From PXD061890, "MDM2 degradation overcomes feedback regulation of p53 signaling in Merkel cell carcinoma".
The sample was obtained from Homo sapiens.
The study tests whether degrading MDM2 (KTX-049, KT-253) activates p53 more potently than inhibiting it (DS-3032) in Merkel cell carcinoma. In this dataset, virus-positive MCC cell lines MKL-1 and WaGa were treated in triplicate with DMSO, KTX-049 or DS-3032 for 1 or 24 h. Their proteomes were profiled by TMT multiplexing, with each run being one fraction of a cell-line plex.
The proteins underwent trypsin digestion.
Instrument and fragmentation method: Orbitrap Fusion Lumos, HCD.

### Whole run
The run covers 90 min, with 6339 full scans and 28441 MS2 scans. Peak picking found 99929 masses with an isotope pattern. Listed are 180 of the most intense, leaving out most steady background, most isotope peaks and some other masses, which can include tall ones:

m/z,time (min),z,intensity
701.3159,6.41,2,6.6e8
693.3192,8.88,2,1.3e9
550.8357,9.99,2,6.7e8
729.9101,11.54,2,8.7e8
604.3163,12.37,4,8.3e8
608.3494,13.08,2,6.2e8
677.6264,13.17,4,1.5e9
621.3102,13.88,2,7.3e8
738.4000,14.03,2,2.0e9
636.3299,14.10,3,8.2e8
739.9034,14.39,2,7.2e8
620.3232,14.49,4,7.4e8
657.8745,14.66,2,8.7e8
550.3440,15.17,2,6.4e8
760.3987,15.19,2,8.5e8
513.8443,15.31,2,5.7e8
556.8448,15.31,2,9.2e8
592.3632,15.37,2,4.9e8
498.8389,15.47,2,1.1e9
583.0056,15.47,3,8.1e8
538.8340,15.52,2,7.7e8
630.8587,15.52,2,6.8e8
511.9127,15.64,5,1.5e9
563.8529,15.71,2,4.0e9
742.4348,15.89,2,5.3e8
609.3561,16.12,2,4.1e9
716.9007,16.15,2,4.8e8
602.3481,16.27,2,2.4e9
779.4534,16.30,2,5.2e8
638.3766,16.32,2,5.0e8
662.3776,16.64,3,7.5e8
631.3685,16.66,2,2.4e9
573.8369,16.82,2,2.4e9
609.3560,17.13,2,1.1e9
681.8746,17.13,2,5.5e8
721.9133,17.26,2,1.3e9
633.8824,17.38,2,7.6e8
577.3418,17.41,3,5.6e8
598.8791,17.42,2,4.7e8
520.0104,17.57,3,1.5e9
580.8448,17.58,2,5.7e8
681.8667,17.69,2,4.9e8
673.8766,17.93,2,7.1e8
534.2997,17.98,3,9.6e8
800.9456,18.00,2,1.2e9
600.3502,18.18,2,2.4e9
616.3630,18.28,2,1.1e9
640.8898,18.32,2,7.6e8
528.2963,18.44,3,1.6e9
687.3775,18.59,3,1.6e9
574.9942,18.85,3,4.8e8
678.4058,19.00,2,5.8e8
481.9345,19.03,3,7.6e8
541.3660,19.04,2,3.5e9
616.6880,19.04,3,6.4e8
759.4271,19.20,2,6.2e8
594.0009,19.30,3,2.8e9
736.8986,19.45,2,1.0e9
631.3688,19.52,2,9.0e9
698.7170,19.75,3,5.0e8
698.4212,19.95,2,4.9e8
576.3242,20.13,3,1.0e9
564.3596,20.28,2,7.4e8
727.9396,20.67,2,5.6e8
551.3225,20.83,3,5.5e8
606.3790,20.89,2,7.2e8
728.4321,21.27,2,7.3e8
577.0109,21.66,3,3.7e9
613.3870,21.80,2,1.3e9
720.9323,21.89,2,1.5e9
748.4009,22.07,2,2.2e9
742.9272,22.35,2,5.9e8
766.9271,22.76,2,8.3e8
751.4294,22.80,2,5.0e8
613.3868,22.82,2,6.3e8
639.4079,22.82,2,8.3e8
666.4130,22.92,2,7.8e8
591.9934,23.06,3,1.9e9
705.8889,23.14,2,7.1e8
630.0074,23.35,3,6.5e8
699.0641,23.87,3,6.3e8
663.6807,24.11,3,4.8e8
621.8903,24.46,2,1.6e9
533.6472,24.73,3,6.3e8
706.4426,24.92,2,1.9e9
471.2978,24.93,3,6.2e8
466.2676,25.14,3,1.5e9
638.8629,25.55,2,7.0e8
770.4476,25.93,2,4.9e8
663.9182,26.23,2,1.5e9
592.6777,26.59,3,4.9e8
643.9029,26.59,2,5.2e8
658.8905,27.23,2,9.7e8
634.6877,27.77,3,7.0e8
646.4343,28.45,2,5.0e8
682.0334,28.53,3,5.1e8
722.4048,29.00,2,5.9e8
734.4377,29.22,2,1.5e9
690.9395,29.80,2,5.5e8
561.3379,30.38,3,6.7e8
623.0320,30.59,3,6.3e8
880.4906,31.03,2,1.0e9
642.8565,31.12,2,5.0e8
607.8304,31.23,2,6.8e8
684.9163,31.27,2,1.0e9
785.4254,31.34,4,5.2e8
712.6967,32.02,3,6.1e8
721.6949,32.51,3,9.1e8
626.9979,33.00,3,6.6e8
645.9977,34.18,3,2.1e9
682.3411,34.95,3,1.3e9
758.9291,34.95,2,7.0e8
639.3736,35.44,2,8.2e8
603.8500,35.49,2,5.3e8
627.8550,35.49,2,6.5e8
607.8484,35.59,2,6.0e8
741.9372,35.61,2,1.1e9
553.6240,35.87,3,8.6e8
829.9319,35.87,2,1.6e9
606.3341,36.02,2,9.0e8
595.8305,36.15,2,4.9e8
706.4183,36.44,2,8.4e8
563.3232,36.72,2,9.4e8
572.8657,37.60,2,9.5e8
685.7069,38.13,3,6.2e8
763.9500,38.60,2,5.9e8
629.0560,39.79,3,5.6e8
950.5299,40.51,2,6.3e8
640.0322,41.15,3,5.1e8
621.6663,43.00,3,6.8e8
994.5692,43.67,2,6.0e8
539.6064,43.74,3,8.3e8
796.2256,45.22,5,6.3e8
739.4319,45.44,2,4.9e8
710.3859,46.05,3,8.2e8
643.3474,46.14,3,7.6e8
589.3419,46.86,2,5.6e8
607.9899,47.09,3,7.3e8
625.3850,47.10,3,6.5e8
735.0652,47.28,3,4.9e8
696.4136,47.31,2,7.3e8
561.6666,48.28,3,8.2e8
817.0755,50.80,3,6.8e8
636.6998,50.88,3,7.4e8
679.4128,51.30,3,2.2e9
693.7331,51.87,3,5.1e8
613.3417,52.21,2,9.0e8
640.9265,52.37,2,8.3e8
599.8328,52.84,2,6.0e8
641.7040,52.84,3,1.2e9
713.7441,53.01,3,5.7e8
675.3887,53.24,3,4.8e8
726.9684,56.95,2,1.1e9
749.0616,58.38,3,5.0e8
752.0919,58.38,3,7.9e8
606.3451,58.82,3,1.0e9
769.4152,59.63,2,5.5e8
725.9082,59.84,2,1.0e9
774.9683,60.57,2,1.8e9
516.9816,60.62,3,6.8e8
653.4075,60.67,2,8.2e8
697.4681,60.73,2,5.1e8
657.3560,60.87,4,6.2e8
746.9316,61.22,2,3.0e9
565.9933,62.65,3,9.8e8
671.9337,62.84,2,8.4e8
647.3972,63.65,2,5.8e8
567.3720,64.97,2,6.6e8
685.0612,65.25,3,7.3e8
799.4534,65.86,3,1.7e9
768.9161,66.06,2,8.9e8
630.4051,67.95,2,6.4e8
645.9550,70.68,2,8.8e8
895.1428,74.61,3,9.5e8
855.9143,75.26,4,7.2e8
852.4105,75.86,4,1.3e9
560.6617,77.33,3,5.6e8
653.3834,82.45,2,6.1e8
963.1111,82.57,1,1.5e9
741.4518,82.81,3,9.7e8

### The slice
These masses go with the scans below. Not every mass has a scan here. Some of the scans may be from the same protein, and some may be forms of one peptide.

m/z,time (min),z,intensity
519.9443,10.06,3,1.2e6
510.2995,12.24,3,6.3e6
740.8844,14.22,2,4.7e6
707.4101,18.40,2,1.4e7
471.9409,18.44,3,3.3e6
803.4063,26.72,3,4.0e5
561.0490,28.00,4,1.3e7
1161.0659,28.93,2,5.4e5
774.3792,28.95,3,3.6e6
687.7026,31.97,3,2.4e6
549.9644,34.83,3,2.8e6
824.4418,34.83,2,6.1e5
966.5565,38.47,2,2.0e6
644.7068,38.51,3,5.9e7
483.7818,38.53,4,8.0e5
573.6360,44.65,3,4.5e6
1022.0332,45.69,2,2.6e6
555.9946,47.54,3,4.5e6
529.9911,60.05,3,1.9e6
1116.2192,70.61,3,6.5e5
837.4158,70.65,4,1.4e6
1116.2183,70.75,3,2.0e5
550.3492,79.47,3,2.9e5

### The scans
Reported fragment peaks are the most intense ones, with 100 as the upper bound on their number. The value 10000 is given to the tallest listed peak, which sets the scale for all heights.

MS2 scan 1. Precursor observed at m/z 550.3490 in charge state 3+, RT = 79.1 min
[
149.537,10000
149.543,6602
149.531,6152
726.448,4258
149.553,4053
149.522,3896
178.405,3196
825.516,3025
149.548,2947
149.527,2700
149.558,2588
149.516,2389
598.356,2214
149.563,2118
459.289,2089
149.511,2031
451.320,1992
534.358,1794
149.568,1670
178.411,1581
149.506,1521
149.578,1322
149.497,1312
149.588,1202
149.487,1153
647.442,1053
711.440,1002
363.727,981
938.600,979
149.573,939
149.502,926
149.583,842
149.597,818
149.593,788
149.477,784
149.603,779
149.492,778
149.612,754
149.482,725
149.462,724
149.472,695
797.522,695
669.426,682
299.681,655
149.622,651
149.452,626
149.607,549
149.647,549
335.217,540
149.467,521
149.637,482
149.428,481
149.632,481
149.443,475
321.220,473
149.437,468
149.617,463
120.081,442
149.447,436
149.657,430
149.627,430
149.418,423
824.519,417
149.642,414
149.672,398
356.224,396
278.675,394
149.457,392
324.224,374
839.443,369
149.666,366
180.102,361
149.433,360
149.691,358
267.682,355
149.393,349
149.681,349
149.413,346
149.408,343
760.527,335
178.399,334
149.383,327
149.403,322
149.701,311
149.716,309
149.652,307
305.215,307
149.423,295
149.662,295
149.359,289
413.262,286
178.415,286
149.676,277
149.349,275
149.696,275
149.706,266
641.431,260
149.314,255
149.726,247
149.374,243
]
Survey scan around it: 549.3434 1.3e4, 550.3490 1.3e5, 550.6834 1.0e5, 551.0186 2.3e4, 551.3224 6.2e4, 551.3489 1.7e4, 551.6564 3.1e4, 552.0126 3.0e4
Peak assignments: [(451.32, "y1 +K[+304.2071]"), (598.36, "y2 +M[+15.9949]"), (299.68, "y2++"), (711.44, "y3 +L"), (356.22, "y3++"), (824.52, "y4 +L"), (459.29, "b2 +[+304.2071]-PG"), (669.43, "b4 +PI"), (726.45, "b5 +G"), (825.52, "b6 +V"), (938.60, "b7 +L"), (534.36, "y2-CH4SO"), (267.68, "y2-CH4SO++"), (647.44, "y3-CH4SO"), (324.22, "y3-CH4SO++"), (760.53, "y4-CH4SO"), (641.43, "a4"), (797.52, "a6"), (305.22, "whole tag")]
Rank 1: [+304.2071]-PGPIGVLLM[+15.9949]K[+304.2071] [99%]
Source protein: Tight junction protein 2 (TJP2, Q9UDY2)

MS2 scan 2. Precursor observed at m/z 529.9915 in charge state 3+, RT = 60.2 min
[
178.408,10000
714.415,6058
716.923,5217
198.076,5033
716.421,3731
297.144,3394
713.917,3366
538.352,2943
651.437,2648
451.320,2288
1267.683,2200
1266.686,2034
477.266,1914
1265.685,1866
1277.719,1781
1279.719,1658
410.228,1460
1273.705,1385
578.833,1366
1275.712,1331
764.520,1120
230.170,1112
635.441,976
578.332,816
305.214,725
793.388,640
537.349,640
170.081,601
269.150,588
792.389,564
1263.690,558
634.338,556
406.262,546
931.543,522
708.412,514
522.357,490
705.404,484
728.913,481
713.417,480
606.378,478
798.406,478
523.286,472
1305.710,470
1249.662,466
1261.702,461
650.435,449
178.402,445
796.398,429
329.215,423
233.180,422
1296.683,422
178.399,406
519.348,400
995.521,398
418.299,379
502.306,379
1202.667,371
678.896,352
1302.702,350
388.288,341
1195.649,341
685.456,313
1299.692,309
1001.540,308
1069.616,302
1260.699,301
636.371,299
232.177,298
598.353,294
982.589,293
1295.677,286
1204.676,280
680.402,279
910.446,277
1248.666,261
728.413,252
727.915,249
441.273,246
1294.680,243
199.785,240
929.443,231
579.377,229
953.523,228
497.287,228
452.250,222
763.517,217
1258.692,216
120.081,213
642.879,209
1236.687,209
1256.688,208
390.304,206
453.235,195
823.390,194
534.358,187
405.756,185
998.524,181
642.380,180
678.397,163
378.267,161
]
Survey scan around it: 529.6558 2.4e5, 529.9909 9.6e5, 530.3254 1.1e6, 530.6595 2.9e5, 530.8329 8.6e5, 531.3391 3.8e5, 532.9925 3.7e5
Peak assignments: none
Rank 1: no reliable match

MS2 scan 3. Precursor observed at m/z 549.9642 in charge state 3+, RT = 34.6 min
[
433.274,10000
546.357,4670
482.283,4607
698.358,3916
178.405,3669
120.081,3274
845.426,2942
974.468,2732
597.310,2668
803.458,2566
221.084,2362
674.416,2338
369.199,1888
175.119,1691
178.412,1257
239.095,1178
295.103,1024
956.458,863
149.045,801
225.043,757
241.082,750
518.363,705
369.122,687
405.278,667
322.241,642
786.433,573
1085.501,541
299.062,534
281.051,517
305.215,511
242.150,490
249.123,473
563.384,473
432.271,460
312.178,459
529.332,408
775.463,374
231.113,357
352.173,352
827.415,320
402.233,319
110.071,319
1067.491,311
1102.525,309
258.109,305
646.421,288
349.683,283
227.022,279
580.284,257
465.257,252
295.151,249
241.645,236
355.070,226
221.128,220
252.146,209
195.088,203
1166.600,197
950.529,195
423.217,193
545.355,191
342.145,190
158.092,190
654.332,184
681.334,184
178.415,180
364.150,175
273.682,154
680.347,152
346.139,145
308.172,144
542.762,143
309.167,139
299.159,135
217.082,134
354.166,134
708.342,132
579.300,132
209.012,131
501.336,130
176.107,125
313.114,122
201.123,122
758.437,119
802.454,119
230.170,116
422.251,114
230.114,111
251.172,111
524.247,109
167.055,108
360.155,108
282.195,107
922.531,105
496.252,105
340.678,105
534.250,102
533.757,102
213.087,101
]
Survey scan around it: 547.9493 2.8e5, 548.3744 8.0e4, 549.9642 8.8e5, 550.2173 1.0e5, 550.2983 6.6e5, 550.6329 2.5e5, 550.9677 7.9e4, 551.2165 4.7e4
Peak assignments: [(175.12, "y1 +R"), (312.18, "y2 +H"), (369.20, "y3 +G"), (482.28, "y4 +L"), (241.65, "y4++"), (597.31, "y5 +D"), (299.16, "y5++"), (698.36, "y6 +T"), (349.68, "y6++"), (845.43, "y7 +F"), (423.22, "y7++"), (974.47, "y8 +E"), (1102.53, "y9 +Q"), (433.27, "b1 +[+304.2071]-Q"), (546.36, "b2 +L"), (674.42, "b3 +Q"), (803.46, "b4 +E"), (950.53, "b5 +F"), (1166.60, "b7 +TD"), (158.09, "y1-NH3"), (295.15, "y2-NH3"), (352.17, "y3-NH3"), (465.26, "y4-NH3"), (579.30, "y5-H2O"), (580.28, "y5-NH3"), (680.35, "y6-H2O"), (681.33, "y6-NH3"), (340.68, "y6-H2O++"), (827.42, "y7-H2O"), (956.46, "y8-H2O"), (1085.50, "y9-NH3"), (542.76, "y9-H2O++"), (529.33, "b2-NH3"), (786.43, "b4-NH3"), (405.28, "a1"), (518.36, "a2"), (646.42, "a3"), (775.46, "a4"), (922.53, "a5"), (195.09, "internal GH"), (217.08, "internal TD"), (221.13, "internal FT-CO"), (230.11, "internal QE-CO"), (231.11, "internal FT-H2O"), (242.15, "internal LQ"), (249.12, "internal FT"), (258.11, "internal QE"), (308.17, "internal LGH"), (346.14, "internal FTD-H2O"), (364.15, "internal FTD"), (110.07, "imm H"), (120.08, "imm F"), (305.22, "whole tag")]
Rank 1: [+304.2071]-QLQEFTDLGHR [99%]
Source protein: Protein phosphatase 1 regulatory subunit 37 (PPP1R37, O75864)

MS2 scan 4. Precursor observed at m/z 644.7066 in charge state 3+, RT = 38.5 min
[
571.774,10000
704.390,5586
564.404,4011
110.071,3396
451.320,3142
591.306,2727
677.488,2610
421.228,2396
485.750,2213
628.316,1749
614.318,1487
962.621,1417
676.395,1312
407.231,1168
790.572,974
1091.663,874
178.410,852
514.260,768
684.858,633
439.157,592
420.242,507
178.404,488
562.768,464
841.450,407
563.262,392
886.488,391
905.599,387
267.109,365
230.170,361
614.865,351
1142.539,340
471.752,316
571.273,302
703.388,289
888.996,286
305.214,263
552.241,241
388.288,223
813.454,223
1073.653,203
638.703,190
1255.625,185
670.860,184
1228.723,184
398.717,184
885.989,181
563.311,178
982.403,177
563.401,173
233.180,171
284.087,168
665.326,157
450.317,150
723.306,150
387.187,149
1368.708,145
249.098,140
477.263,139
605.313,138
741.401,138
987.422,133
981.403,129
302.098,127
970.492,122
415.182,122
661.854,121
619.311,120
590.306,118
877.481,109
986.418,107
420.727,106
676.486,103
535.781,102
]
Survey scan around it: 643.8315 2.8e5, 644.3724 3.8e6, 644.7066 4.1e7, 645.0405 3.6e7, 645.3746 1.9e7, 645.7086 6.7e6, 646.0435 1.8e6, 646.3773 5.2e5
Peak assignments: [(451.32, "y1 +K[+304.2071]"), (564.40, "y2 +L"), (677.49, "y3 +I"), (790.57, "y4 +I"), (905.60, "y5 +D"), (962.62, "y6 +G"), (1091.66, "y7 +E"), (1228.72, "y8 +H"), (614.87, "y8++"), (420.24, "b1 +[+304.2071]-D"), (477.26, "b2 +G"), (591.31, "b3 +N"), (704.39, "b4 +L"), (841.45, "b5 +H"), (421.23, "b5++"), (970.49, "b6 +E"), (485.75, "b6++"), (514.26, "b7++ +G"), (1142.54, "b8 +D"), (571.77, "b8++"), (1255.63, "b9 +I"), (628.32, "b9++"), (1368.71, "b10 +I"), (684.86, "b10++"), (741.40, "b11++ +L"), (1073.65, "y7-H2O"), (562.77, "b8-H2O++"), (563.26, "b8-NH3++"), (619.31, "b9-H2O++"), (563.31, "a3"), (676.40, "a4"), (813.45, "a5"), (638.70, "parent-H2O+++"), (249.10, "internal HE-H2O"), (267.11, "internal HE"), (284.09, "internal EGD-H2O"), (302.10, "internal EGD"), (415.18, "internal EGDI"), (439.16, "internal HEGD"), (110.07, "imm H"), (305.21, "whole tag")]
Rank 1: [+304.2071]-DGNLHEGDIILK[+304.2071] [99%]
Source protein: Tight junction protein 2 (TJP2, Q9UDY2)

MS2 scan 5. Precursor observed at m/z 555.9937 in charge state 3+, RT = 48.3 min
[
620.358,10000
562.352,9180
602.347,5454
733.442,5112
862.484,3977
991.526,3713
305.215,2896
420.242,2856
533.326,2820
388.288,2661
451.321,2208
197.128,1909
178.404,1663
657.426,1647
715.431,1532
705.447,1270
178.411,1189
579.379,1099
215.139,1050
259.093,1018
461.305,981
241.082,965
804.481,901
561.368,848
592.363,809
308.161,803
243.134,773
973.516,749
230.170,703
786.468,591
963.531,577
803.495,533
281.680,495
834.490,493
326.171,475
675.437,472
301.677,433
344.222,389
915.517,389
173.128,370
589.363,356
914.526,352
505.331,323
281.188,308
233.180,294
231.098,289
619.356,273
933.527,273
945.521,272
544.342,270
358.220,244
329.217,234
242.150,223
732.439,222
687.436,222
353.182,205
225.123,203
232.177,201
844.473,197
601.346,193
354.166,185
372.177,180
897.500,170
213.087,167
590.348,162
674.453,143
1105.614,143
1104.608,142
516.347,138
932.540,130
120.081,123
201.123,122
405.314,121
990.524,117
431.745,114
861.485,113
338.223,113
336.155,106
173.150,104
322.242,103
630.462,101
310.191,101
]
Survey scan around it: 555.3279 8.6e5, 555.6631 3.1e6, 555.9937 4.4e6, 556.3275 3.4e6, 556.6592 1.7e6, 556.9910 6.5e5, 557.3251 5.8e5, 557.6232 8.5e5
Peak assignments: none
Rank 1: unidentified

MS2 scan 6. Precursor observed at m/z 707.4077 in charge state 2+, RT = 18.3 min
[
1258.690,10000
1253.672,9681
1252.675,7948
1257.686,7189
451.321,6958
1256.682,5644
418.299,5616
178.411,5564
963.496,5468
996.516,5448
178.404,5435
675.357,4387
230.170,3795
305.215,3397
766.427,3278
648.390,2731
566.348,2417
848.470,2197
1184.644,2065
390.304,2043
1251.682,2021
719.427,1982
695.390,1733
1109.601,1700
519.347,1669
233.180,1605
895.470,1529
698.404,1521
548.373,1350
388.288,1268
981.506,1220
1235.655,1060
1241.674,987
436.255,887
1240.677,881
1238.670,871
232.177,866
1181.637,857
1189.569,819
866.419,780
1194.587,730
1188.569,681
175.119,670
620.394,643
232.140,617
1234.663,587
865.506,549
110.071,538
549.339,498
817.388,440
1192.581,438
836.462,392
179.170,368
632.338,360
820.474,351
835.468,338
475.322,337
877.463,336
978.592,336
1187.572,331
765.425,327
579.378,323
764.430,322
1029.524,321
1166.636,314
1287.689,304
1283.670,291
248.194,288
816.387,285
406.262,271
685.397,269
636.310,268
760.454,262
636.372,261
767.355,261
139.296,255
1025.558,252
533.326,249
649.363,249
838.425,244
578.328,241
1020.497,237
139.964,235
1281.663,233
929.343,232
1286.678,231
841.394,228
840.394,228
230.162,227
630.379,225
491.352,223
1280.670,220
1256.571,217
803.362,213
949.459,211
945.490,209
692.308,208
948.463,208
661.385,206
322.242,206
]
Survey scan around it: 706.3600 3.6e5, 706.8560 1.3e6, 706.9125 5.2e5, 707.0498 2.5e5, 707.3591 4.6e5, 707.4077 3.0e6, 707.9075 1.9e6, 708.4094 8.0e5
Peak assignments: [(451.32, "y1 +K[+304.2071]"), (566.35, "y2 +D"), (695.39, "y3 +E"), (766.43, "y4 +A"), (895.47, "y5 +E"), (996.52, "y6 +T"), (418.30, "b1 +[+304.2071]-L"), (519.35, "b2 +T"), (648.39, "b3 +E"), (719.43, "b4 +A"), (848.47, "b5 +E"), (963.50, "b6 +D"), (877.46, "y5-H2O"), (630.38, "b3-H2O"), (945.49, "b6-H2O"), (390.30, "a1"), (491.35, "a2"), (620.39, "a3"), (820.47, "a5"), (698.40, "parent-H2O++"), (305.22, "whole tag")]
Rank 1: [+304.2071]-LTEAEDK[+304.2071] [99%]
Source protein: Rab GTPase-binding effector protein 1 (RABEP1, Q15276)

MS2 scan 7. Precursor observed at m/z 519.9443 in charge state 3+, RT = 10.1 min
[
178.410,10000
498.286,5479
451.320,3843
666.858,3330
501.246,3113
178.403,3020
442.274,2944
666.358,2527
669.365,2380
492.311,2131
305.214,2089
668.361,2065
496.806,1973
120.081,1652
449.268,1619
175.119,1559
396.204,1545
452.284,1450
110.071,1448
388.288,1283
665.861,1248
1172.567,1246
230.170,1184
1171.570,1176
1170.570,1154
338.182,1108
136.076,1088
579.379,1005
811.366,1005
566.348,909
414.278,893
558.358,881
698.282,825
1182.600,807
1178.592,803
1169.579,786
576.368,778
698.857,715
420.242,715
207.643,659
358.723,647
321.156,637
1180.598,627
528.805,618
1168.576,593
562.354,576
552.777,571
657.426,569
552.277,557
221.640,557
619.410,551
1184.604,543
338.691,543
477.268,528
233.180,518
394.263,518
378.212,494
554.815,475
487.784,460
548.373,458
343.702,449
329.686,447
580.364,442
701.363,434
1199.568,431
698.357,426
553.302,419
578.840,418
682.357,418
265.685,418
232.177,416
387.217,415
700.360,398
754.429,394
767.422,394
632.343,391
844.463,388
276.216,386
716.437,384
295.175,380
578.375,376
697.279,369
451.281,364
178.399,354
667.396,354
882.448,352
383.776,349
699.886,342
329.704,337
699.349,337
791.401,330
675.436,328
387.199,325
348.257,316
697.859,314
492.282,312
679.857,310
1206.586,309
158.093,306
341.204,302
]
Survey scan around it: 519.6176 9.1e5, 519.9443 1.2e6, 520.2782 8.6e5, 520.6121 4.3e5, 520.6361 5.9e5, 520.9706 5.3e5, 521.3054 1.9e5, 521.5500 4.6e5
Peak assignments: [(451.32, "y1 +K[+304.2071]"), (566.35, "y2 +D"), (767.42, "y4 +SN"), (882.45, "y5 +D"), (442.27, "b1 +[+304.2071]-H"), (221.64, "b1++"), (295.18, "b2++ +F"), (338.69, "b3++ +S"), (791.40, "b4 +D"), (396.20, "b4++"), (329.69, "b3-H2O++"), (387.20, "b4-H2O++"), (414.28, "a1"), (110.07, "imm H"), (120.08, "imm F"), (305.21, "whole tag")]
Rank 1: [+304.2071]-HFSDSNDK[+304.2071] [99%]
Source protein: Bis(5'-adenosyl)-triphosphatase ENPP4 (ENPP4, Q9Y6X5)

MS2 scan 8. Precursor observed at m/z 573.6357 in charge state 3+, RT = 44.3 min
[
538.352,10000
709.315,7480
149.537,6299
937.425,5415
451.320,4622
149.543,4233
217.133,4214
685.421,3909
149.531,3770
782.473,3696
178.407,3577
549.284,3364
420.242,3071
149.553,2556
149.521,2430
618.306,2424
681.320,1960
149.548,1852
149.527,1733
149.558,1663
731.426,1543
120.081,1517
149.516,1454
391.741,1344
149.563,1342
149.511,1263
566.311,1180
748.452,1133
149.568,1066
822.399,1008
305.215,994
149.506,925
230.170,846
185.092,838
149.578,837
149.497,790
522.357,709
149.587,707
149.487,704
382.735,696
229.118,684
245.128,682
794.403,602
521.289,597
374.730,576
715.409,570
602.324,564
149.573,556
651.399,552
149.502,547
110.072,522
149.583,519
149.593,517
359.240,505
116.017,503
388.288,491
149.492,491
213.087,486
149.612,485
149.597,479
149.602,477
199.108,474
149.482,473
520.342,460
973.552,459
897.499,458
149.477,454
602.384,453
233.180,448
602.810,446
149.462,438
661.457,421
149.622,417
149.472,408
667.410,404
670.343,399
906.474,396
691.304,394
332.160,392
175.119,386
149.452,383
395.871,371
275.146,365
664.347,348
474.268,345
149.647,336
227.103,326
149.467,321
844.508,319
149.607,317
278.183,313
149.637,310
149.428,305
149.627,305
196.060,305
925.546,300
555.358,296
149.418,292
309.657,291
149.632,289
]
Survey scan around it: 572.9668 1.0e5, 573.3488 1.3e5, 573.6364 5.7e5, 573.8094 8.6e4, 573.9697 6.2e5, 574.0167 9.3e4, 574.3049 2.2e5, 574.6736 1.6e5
Peak assignments: [(451.32, "y1 +K[+304.2071]"), (538.35, "y2 +S"), (685.42, "y3 +F"), (782.47, "y4 +P"), (391.74, "y4++"), (897.50, "y5 +D"), (420.24, "b1 +[+304.2071]-D"), (549.28, "b2 +E"), (709.32, "b3 +C[+57.0215]"), (822.40, "b4 +I"), (937.43, "b5 +D"), (520.34, "y2-H2O"), (667.41, "y3-H2O"), (382.74, "y4-H2O++"), (691.30, "b3-H2O"), (521.29, "a2"), (681.32, "a3"), (794.40, "a4"), (185.09, "internal DP-CO"), (213.09, "internal DP"), (217.13, "internal PF-CO"), (229.12, "internal ID"), (245.13, "internal PF"), (332.16, "internal PFS"), (120.08, "imm F"), (305.22, "whole tag")]
Rank 1: [+304.2071]-DEC[+57.0215]IDPFSK[+304.2071] [99%]
Source protein: RNA polymerase II subunit A C-terminal domain phosphatase (CTDP1, Q9Y5B0)
Further peaks fit a co-eluting peptide: [+304.2071]-SPLELEPEAK[+304.2071], charge 3, m/z 574.34; its peaks: y2 522.36, b3 602.38, y3 651.40, b4 731.43, y4 748.45, b5 844.51, b6 973.55

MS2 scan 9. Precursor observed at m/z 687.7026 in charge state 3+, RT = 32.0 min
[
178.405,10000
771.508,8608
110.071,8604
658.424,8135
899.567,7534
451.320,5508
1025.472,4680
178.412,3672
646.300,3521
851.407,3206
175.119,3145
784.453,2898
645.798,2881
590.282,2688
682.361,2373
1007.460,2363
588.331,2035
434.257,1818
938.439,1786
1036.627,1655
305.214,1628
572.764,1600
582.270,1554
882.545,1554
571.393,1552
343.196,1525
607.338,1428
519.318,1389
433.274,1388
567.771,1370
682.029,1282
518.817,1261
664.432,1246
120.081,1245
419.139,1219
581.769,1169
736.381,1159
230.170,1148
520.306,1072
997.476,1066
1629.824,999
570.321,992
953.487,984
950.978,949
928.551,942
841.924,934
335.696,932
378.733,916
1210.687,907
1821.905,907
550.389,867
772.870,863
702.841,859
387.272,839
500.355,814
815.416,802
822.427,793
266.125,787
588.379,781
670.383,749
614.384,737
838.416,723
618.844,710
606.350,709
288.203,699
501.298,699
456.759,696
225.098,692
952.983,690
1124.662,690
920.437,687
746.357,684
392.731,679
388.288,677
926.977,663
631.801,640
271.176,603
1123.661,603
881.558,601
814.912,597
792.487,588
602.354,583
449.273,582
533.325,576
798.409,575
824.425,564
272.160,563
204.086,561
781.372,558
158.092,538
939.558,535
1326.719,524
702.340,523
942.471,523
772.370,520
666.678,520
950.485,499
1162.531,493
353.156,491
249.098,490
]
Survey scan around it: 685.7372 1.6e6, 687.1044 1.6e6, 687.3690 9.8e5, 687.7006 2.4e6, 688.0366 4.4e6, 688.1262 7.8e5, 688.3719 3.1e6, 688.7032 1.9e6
Peak assignments: [(175.12, "y1 +R"), (288.20, "y2 +L"), (387.27, "y3 +V"), (500.36, "y4 +L"), (571.39, "y5 +A"), (658.42, "y6 +S"), (771.51, "y7 +I"), (899.57, "y8 +Q"), (1036.63, "y9 +H"), (518.82, "y9++"), (1123.66, "y10 +S"), (1210.69, "y11 +S"), (814.91, "y15++"), (433.27, "b1 +[+304.2071]-Q"), (520.31, "b2 +S"), (607.34, "b3 +S"), (736.38, "b4 +E"), (851.41, "b5 +D"), (938.44, "b6 +S"), (1025.47, "b7 +S"), (1162.53, "b8 +H"), (581.77, "b8++"), (645.80, "b9++ +Q"), (702.34, "b10++ +I"), (781.37, "b12++ +SA"), (158.09, "y1-NH3"), (271.18, "y2-NH3"), (881.56, "y8-H2O"), (882.55, "y8-NH3"), (1007.46, "b7-H2O"), (572.76, "b8-H2O++"), (772.37, "b12-H2O++"), (997.48, "a7"), (682.03, "parent-NH3+++"), (225.10, "internal SH"), (266.13, "internal HQ"), (272.16, "internal ISA"), (353.16, "internal SHQ"), (419.14, "internal SSED"), (110.07, "imm H"), (305.21, "whole tag"), (519.32, "y9++ iso1"), (582.27, "b8++ iso1"), (646.30, "b9++ iso1"), (682.36, "parent-NH3+++ iso1"), (702.84, "b10++ iso1"), (772.87, "b12-H2O++ iso1"), (815.42, "y15++ iso1"), (1124.66, "y10 iso1")]
Rank 1: [+304.2071]-QSSEDSSHQISALVLR [99%]
Source protein: Rab GTPase-binding effector protein 1 (RABEP1, Q15276)

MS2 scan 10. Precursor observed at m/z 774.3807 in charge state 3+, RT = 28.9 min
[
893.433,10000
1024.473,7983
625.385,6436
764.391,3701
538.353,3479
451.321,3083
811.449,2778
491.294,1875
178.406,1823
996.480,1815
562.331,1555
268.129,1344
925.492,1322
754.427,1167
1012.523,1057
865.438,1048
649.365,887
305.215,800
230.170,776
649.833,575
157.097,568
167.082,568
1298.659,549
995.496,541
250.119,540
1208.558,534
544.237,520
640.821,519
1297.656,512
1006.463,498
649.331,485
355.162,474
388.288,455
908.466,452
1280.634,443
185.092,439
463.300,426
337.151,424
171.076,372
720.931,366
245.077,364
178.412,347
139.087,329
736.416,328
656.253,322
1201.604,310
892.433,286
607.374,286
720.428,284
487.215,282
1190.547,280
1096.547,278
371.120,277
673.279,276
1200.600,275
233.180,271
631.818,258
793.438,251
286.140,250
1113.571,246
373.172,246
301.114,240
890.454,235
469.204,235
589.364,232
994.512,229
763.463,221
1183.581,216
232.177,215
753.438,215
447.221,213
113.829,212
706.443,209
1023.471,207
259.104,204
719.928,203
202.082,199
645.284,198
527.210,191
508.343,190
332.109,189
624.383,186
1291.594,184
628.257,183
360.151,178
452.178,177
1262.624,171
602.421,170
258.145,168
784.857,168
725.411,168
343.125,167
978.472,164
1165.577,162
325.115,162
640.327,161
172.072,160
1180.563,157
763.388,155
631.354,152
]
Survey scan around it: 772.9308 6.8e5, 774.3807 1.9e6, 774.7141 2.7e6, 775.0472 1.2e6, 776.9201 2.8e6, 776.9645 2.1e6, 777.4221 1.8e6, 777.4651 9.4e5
Peak assignments: [(451.32, "y1 +K[+304.2071]"), (538.35, "y2 +S"), (625.39, "y3 +S"), (754.43, "y4 +E"), (811.45, "y5 +G"), (925.49, "y6 +N"), (1012.52, "y7 +S"), (1113.57, "y8 +T"), (1200.60, "y9 +S"), (1297.66, "y10 +P"), (649.33, "y10++"), (491.29, "b1 +[+304.2071]-W"), (562.33, "b2 +A"), (649.37, "b3 +S"), (764.39, "b4 +D"), (893.43, "b5 +E"), (1024.47, "b6 +M"), (1208.56, "b8 +PS"), (607.37, "y3-H2O"), (736.42, "y4-H2O"), (793.44, "y5-H2O"), (908.47, "y6-NH3"), (994.51, "y7-H2O"), (995.50, "y7-NH3"), (1096.55, "y8-NH3"), (1183.58, "y9-NH3"), (1280.63, "y10-NH3"), (640.33, "y10-H2O++"), (640.82, "y10-NH3++"), (631.35, "b3-H2O"), (1006.46, "b6-H2O"), (1190.55, "b8-H2O"), (1291.59, "b9-H2O"), (463.30, "a1"), (865.44, "a5"), (996.48, "a6"), (1180.56, "a8"), (157.10, "internal PS-CO"), (167.08, "internal PS-H2O"), (172.07, "internal NG"), (185.09, "internal PS"), (202.08, "internal SN"), (245.08, "internal DE"), (259.10, "internal SNG"), (268.13, "internal PST-H2O"), (286.14, "internal PST"), (301.11, "internal NGE"), (332.11, "internal SDE"), (360.15, "internal TSNG"), (373.17, "internal PSTS"), (487.22, "internal PSTSN"), (544.24, "internal PSTSNG"), (305.22, "whole tag"), (649.83, "y10++ iso1"), (1201.60, "y9 iso1"), (1298.66, "y10 iso1")]
Rank 1: [+304.2071]-WASDEMPSTSNGESSK[+304.2071] [99%]
Source protein: E3 ubiquitin-protein ligase RNF220 (RNF220, Q5VTB9)

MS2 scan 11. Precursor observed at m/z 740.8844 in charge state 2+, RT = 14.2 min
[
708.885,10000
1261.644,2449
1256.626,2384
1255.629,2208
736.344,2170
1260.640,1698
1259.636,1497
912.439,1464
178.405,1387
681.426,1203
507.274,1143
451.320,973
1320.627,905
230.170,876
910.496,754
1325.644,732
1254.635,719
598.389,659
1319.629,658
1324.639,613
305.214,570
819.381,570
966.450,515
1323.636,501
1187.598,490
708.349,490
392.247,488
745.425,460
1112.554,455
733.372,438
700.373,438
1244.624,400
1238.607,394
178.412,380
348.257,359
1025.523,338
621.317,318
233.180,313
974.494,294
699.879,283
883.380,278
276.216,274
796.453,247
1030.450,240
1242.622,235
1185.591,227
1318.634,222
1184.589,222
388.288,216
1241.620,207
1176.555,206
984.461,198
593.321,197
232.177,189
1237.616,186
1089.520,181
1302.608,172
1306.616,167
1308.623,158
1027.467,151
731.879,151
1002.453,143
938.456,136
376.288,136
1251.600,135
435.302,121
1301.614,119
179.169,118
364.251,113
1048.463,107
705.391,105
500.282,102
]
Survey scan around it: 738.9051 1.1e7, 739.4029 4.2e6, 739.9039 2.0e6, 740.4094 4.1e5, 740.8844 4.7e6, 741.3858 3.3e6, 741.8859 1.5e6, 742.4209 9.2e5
Peak assignments: [(451.32, "y1 +K[+304.2071]"), (598.39, "y2 +F"), (745.43, "y3 +M[+15.9949]"), (974.49, "y5 +ND"), (1089.52, "y6 +D"), (392.25, "b1 +[+304.2071]-S"), (507.27, "b2 +D"), (621.32, "b3 +N"), (736.34, "b4 +D"), (883.38, "b5 +M[+15.9949]"), (1030.45, "b6 +F"), (681.43, "y3-CH4SO"), (796.45, "y4-CH4SO"), (910.50, "y5-CH4SO"), (1025.52, "y6-CH4SO"), (819.38, "b5-CH4SO"), (966.45, "b6-CH4SO"), (364.25, "a1"), (593.32, "a3"), (708.35, "a4"), (1002.45, "a6"), (708.89, "parent-CH4SO++"), (731.88, "parent-H2O++"), (305.21, "whole tag")]
Rank 1: [+304.2071]-SDNDM[+15.9949]FK[+304.2071] [99%]
Source protein: Rab GTPase-binding effector protein 1 (RABEP1, Q15276)

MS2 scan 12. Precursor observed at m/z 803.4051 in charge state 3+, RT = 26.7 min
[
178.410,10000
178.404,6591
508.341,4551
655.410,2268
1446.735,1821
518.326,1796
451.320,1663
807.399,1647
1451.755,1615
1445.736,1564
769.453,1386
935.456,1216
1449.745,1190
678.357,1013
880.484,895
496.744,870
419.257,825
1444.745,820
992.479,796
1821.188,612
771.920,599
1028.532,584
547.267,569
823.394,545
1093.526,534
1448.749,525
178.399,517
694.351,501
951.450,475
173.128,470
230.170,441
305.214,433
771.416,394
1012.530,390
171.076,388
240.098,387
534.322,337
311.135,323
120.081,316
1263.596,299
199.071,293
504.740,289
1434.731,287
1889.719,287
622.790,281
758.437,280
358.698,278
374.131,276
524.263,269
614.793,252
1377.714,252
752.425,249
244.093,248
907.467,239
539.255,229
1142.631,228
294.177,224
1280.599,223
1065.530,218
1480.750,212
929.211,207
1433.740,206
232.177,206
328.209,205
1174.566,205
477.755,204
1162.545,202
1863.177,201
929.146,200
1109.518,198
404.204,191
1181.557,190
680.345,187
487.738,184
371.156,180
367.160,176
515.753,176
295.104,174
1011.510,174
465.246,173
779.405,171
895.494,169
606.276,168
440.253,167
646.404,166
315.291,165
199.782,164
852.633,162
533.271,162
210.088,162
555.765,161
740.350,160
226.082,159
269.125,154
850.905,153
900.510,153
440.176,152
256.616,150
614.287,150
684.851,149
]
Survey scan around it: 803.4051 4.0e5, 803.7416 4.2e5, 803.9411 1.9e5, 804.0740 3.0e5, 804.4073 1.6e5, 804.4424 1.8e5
Peak assignments: none
Rank 1: no reliable match

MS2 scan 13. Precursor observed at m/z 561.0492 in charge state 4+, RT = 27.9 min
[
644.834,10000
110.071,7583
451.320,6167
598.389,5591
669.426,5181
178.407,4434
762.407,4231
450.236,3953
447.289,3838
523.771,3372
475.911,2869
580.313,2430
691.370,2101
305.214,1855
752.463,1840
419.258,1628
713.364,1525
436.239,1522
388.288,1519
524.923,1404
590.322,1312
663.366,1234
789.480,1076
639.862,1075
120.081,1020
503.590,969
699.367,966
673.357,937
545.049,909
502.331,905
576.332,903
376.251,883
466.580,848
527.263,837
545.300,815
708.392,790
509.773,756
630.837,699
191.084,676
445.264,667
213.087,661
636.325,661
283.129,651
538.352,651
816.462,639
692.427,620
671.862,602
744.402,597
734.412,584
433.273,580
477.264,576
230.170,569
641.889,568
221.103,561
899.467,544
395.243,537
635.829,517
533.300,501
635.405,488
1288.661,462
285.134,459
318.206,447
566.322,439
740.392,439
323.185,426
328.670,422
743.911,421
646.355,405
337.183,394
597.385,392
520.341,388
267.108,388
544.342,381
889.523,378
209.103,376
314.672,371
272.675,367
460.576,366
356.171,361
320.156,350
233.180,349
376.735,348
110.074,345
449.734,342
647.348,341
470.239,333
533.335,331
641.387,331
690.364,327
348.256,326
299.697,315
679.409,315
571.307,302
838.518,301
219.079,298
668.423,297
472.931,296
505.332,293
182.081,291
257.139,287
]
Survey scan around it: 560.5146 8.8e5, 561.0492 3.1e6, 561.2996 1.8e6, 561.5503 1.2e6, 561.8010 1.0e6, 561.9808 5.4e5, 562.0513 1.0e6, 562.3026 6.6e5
Peak assignments: [(451.32, "y1 +K[+304.2071]"), (598.39, "y2 +F"), (299.70, "y2++"), (669.43, "y3 +A"), (816.46, "y4 +M[+15.9949]"), (477.26, "y5++ +H"), (671.86, "y8++ +FLE"), (740.39, "y9++ +H"), (419.26, "b1 +[+304.2071]-N"), (533.30, "b2 +N"), (590.32, "b3 +G"), (691.37, "b4 +T"), (762.41, "b5 +A"), (899.47, "b6 +H"), (450.24, "b6++"), (523.77, "b7++ +F"), (580.31, "b8++ +L"), (1288.66, "b9 +E"), (644.83, "b9++"), (713.36, "b10++ +H"), (475.91, "b10+++"), (524.92, "b11+++ +M[+15.9949]"), (752.46, "y4-CH4SO"), (889.52, "y5-CH4SO"), (445.26, "y5-CH4SO++"), (639.86, "y8-CH4SO++"), (708.39, "y9-CH4SO++"), (673.36, "b4-H2O"), (744.40, "b5-H2O"), (571.31, "b8-H2O++"), (635.83, "b9-H2O++"), (636.33, "b9-NH3++"), (734.41, "a5"), (545.05, "parent-CH4SO++++"), (191.08, "internal M[+15.9949]A-CO"), (209.10, "internal AH"), (219.08, "internal M[+15.9949]A"), (257.14, "internal HF-CO"), (267.11, "internal EH"), (285.13, "internal HF"), (356.17, "internal AHF"), (527.26, "internal HFLE"), (110.07, "imm H"), (120.08, "imm F"), (305.21, "whole tag"), (545.30, "parent-CH4SO++++ iso1")]
Rank 1: [+304.2071]-NNGTAHFLEHM[+15.9949]AFK[+304.2071] [99%]
Source protein: Mitochondrial-processing peptidase subunit beta (PMPCB, O75439)

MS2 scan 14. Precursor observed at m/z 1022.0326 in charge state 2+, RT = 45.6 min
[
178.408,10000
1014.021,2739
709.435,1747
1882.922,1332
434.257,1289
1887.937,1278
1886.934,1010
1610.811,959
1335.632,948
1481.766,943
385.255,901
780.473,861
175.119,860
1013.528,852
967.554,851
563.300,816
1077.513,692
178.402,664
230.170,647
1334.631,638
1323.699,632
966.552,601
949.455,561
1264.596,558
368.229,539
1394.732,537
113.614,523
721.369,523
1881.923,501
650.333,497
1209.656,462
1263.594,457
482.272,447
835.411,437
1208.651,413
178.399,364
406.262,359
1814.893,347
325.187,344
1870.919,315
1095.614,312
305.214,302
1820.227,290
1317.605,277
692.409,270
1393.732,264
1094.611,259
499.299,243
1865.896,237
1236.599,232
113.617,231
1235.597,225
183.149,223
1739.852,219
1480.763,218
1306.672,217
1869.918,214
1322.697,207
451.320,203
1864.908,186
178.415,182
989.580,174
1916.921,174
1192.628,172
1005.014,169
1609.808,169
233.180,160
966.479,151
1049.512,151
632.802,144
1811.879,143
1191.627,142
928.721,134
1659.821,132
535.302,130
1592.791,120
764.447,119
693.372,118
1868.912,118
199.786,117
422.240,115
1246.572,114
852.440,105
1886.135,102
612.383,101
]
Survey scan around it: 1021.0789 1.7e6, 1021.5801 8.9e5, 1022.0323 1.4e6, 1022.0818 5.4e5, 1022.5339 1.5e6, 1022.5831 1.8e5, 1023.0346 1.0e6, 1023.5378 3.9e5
Peak assignments: [(175.12, "y1 +R"), (385.26, "y3 +PI"), (499.30, "y4 +N"), (612.38, "y5 +L"), (709.44, "y6 +P"), (780.47, "y7 +A"), (966.55, "y8 +W"), (1094.61, "y9 +Q"), (1208.65, "y10 +N"), (1322.70, "y11 +N"), (1393.73, "y12 +A"), (1480.76, "y13 +S"), (1609.81, "y14 +E"), (434.26, "b1 +[+304.2071]-E"), (563.30, "b2 +E"), (650.33, "b3 +S"), (721.37, "b4 +A"), (835.41, "b5 +N"), (949.46, "b6 +N"), (1077.51, "b7 +Q"), (1263.59, "b8 +W"), (1334.63, "b9 +A"), (368.23, "y3-NH3"), (482.27, "y4-NH3"), (692.41, "y6-NH3"), (1191.63, "y10-NH3"), (1592.79, "y14-NH3"), (1246.57, "b8-NH3"), (1317.61, "b9-NH3"), (406.26, "a1"), (535.30, "a2"), (693.37, "a4"), (1049.51, "a7"), (1235.60, "a8"), (1013.53, "parent-NH3++"), (325.19, "internal PLN"), (422.24, "internal PLNP"), (305.21, "whole tag"), (1095.61, "y9 iso1"), (1192.63, "y10-NH3 iso1"), (1209.66, "y10 iso1"), (1236.60, "a8 iso1"), (1264.60, "b8 iso1"), (1335.63, "b9 iso1")]
Rank 1: [+304.2071]-EESANNQWAPLNPIR [99%]
Source protein: Protein jagged-2 (JAG2, Q9Y219)

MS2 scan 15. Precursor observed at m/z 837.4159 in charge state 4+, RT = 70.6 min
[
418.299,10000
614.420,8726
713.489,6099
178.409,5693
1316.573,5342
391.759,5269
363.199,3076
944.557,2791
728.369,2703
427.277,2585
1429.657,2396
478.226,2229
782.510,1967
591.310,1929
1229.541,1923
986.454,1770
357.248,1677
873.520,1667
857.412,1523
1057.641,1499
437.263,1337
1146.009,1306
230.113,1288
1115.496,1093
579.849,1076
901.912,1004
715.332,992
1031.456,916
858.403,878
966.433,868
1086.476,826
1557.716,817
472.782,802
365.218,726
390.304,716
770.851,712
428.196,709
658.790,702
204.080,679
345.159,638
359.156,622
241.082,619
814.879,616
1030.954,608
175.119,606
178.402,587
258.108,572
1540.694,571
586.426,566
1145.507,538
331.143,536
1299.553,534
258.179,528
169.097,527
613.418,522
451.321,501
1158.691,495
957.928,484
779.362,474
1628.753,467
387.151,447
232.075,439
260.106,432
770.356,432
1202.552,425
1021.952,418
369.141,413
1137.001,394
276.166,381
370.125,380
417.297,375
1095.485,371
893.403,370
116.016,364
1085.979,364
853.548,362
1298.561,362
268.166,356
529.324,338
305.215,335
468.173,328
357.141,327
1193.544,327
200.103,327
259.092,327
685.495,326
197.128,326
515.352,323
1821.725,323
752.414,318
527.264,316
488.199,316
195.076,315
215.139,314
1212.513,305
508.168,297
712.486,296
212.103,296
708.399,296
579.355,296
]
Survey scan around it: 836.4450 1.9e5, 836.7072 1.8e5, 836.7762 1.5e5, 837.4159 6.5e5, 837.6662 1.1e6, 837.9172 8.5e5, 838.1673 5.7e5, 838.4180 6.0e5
Peak assignments: [(175.12, "y1 +R"), (276.17, "y2 +T"), (363.20, "y3 +S"), (478.23, "y4 +D"), (591.31, "y5 +L"), (728.37, "y6 +H"), (857.41, "y7 +E"), (986.45, "y8 +E"), (1115.50, "y9 +E"), (1229.54, "y10 +N"), (1316.57, "y11 +S"), (658.79, "y11++"), (1429.66, "y12 +L"), (715.33, "y12++"), (1557.72, "y13 +Q"), (779.36, "y13++"), (1628.75, "y14 +A"), (814.88, "y14++"), (858.40, "y15++ +S"), (901.91, "y16++ +S"), (966.43, "y17++ +E"), (1030.95, "y18++ +E"), (1145.51, "y20++ +TQ"), (418.30, "b1 +[+304.2071]-I"), (515.35, "b2 +P"), (614.42, "b3 +V"), (713.49, "b4 +V"), (873.52, "b5 +C[+57.0215]"), (944.56, "b6 +A"), (1057.64, "b7 +L"), (1158.69, "b8 +T"), (1212.51, "y10-NH3"), (1298.56, "y11-H2O"), (1299.55, "y11-NH3"), (1540.69, "y13-NH3"), (770.36, "y13-H2O++"), (770.85, "y13-NH3++"), (893.40, "y16-NH3++"), (957.93, "y17-NH3++"), (1021.95, "y18-H2O++"), (1085.98, "y19-H2O++"), (1086.48, "y19-NH3++"), (1137.00, "y20-NH3++"), (1193.54, "y21-NH3++"), (390.30, "a1"), (586.43, "a3"), (685.50, "a4"), (197.13, "internal PV"), (200.10, "internal AQ"), (204.08, "internal C[+57.0215]A-CO"), (212.10, "internal TQ-H2O"), (215.14, "internal LT"), (230.11, "internal TQ"), (232.08, "internal C[+57.0215]A"), (241.08, "internal EE-H2O"), (258.11, "internal QE"), (259.09, "internal EE"), (260.11, "internal VC[+57.0215]"), (331.14, "internal VC[+57.0215]A"), (345.16, "internal C[+57.0215]AL"), (359.16, "internal TQE"), (369.14, "internal QEE-H2O"), (387.15, "internal QEE"), (488.20, "internal TQEE"), (527.26, "internal PVVC[+57.0215]A"), (305.22, "whole tag"), (1031.46, "y18++ iso1"), (1146.01, "y20++ iso1")]
Rank 1: [+304.2071]-IPVVC[+57.0215]ALTQEESSAQLSNEEEHLDSTR [99%]
Source protein: Rab GTPase-binding effector protein 1 (RABEP1, Q15276)

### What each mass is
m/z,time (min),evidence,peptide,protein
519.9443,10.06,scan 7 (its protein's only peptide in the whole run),[+304.2071]-HFSDSNDK[+304.2071],ENPP4 (rests on one peptide)
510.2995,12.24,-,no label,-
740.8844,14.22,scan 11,[+304.2071]-SDNDM[+15.9949]FK[+304.2071],RABEP1
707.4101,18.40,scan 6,[+304.2071]-LTEAEDK[+304.2071],RABEP1
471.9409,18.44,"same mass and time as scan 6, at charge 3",[+304.2071]-LTEAEDK[+304.2071],RABEP1
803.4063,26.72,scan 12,no label,-
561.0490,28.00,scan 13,[+304.2071]-NNGTAHFLEHM[+15.9949]AFK[+304.2071],PMPCB
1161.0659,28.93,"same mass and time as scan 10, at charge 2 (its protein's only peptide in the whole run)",[+304.2071]-WASDEMPSTSNGESSK[+304.2071],RNF220 (rests on one peptide)
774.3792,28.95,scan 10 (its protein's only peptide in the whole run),[+304.2071]-WASDEMPSTSNGESSK[+304.2071],RNF220 (rests on one peptide)
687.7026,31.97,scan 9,[+304.2071]-QSSEDSSHQISALVLR,RABEP1
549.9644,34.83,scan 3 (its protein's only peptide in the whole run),[+304.2071]-QLQEFTDLGHR,PPP1R37 (rests on one peptide)
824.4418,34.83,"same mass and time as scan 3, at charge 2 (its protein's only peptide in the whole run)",[+304.2071]-QLQEFTDLGHR,PPP1R37 (rests on one peptide)
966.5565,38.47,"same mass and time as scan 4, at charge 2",[+304.2071]-DGNLHEGDIILK[+304.2071],TJP2
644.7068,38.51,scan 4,[+304.2071]-DGNLHEGDIILK[+304.2071],TJP2
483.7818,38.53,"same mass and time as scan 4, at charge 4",[+304.2071]-DGNLHEGDIILK[+304.2071],TJP2
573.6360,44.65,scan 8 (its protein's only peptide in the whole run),[+304.2071]-DEC[+57.0215]IDPFSK[+304.2071],CTDP1 (rests on one peptide)
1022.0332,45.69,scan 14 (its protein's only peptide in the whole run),[+304.2071]-EESANNQWAPLNPIR,JAG2 (rests on one peptide)
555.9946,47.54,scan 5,no label,-
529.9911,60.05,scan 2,no label,-
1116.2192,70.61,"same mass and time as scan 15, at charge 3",[+304.2071]-IPVVC[+57.0215]ALTQEESSAQLSNEEEHLDSTR,RABEP1
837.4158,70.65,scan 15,[+304.2071]-IPVVC[+57.0215]ALTQEESSAQLSNEEEHLDSTR,RABEP1
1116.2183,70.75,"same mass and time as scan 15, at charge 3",[+304.2071]-IPVVC[+57.0215]ALTQEESSAQLSNEEEHLDSTR,RABEP1
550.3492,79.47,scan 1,[+304.2071]-PGPIGVLLM[+15.9949]K[+304.2071],TJP2

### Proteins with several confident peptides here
- Scans 1 and 4: 2 peptides of Tight junction protein 2 (TJP2, Q9UDY2). These scans cover residues 303-312 and 341-352 of its 1190 residues.
- Scans 6, 9, 11 and 15: 4 peptides of Rab GTPase-binding effector protein 1 (RABEP1, Q15276). These scans cover residues 202-208, 346-372, 393-399 and 587-602 of its 862 residues.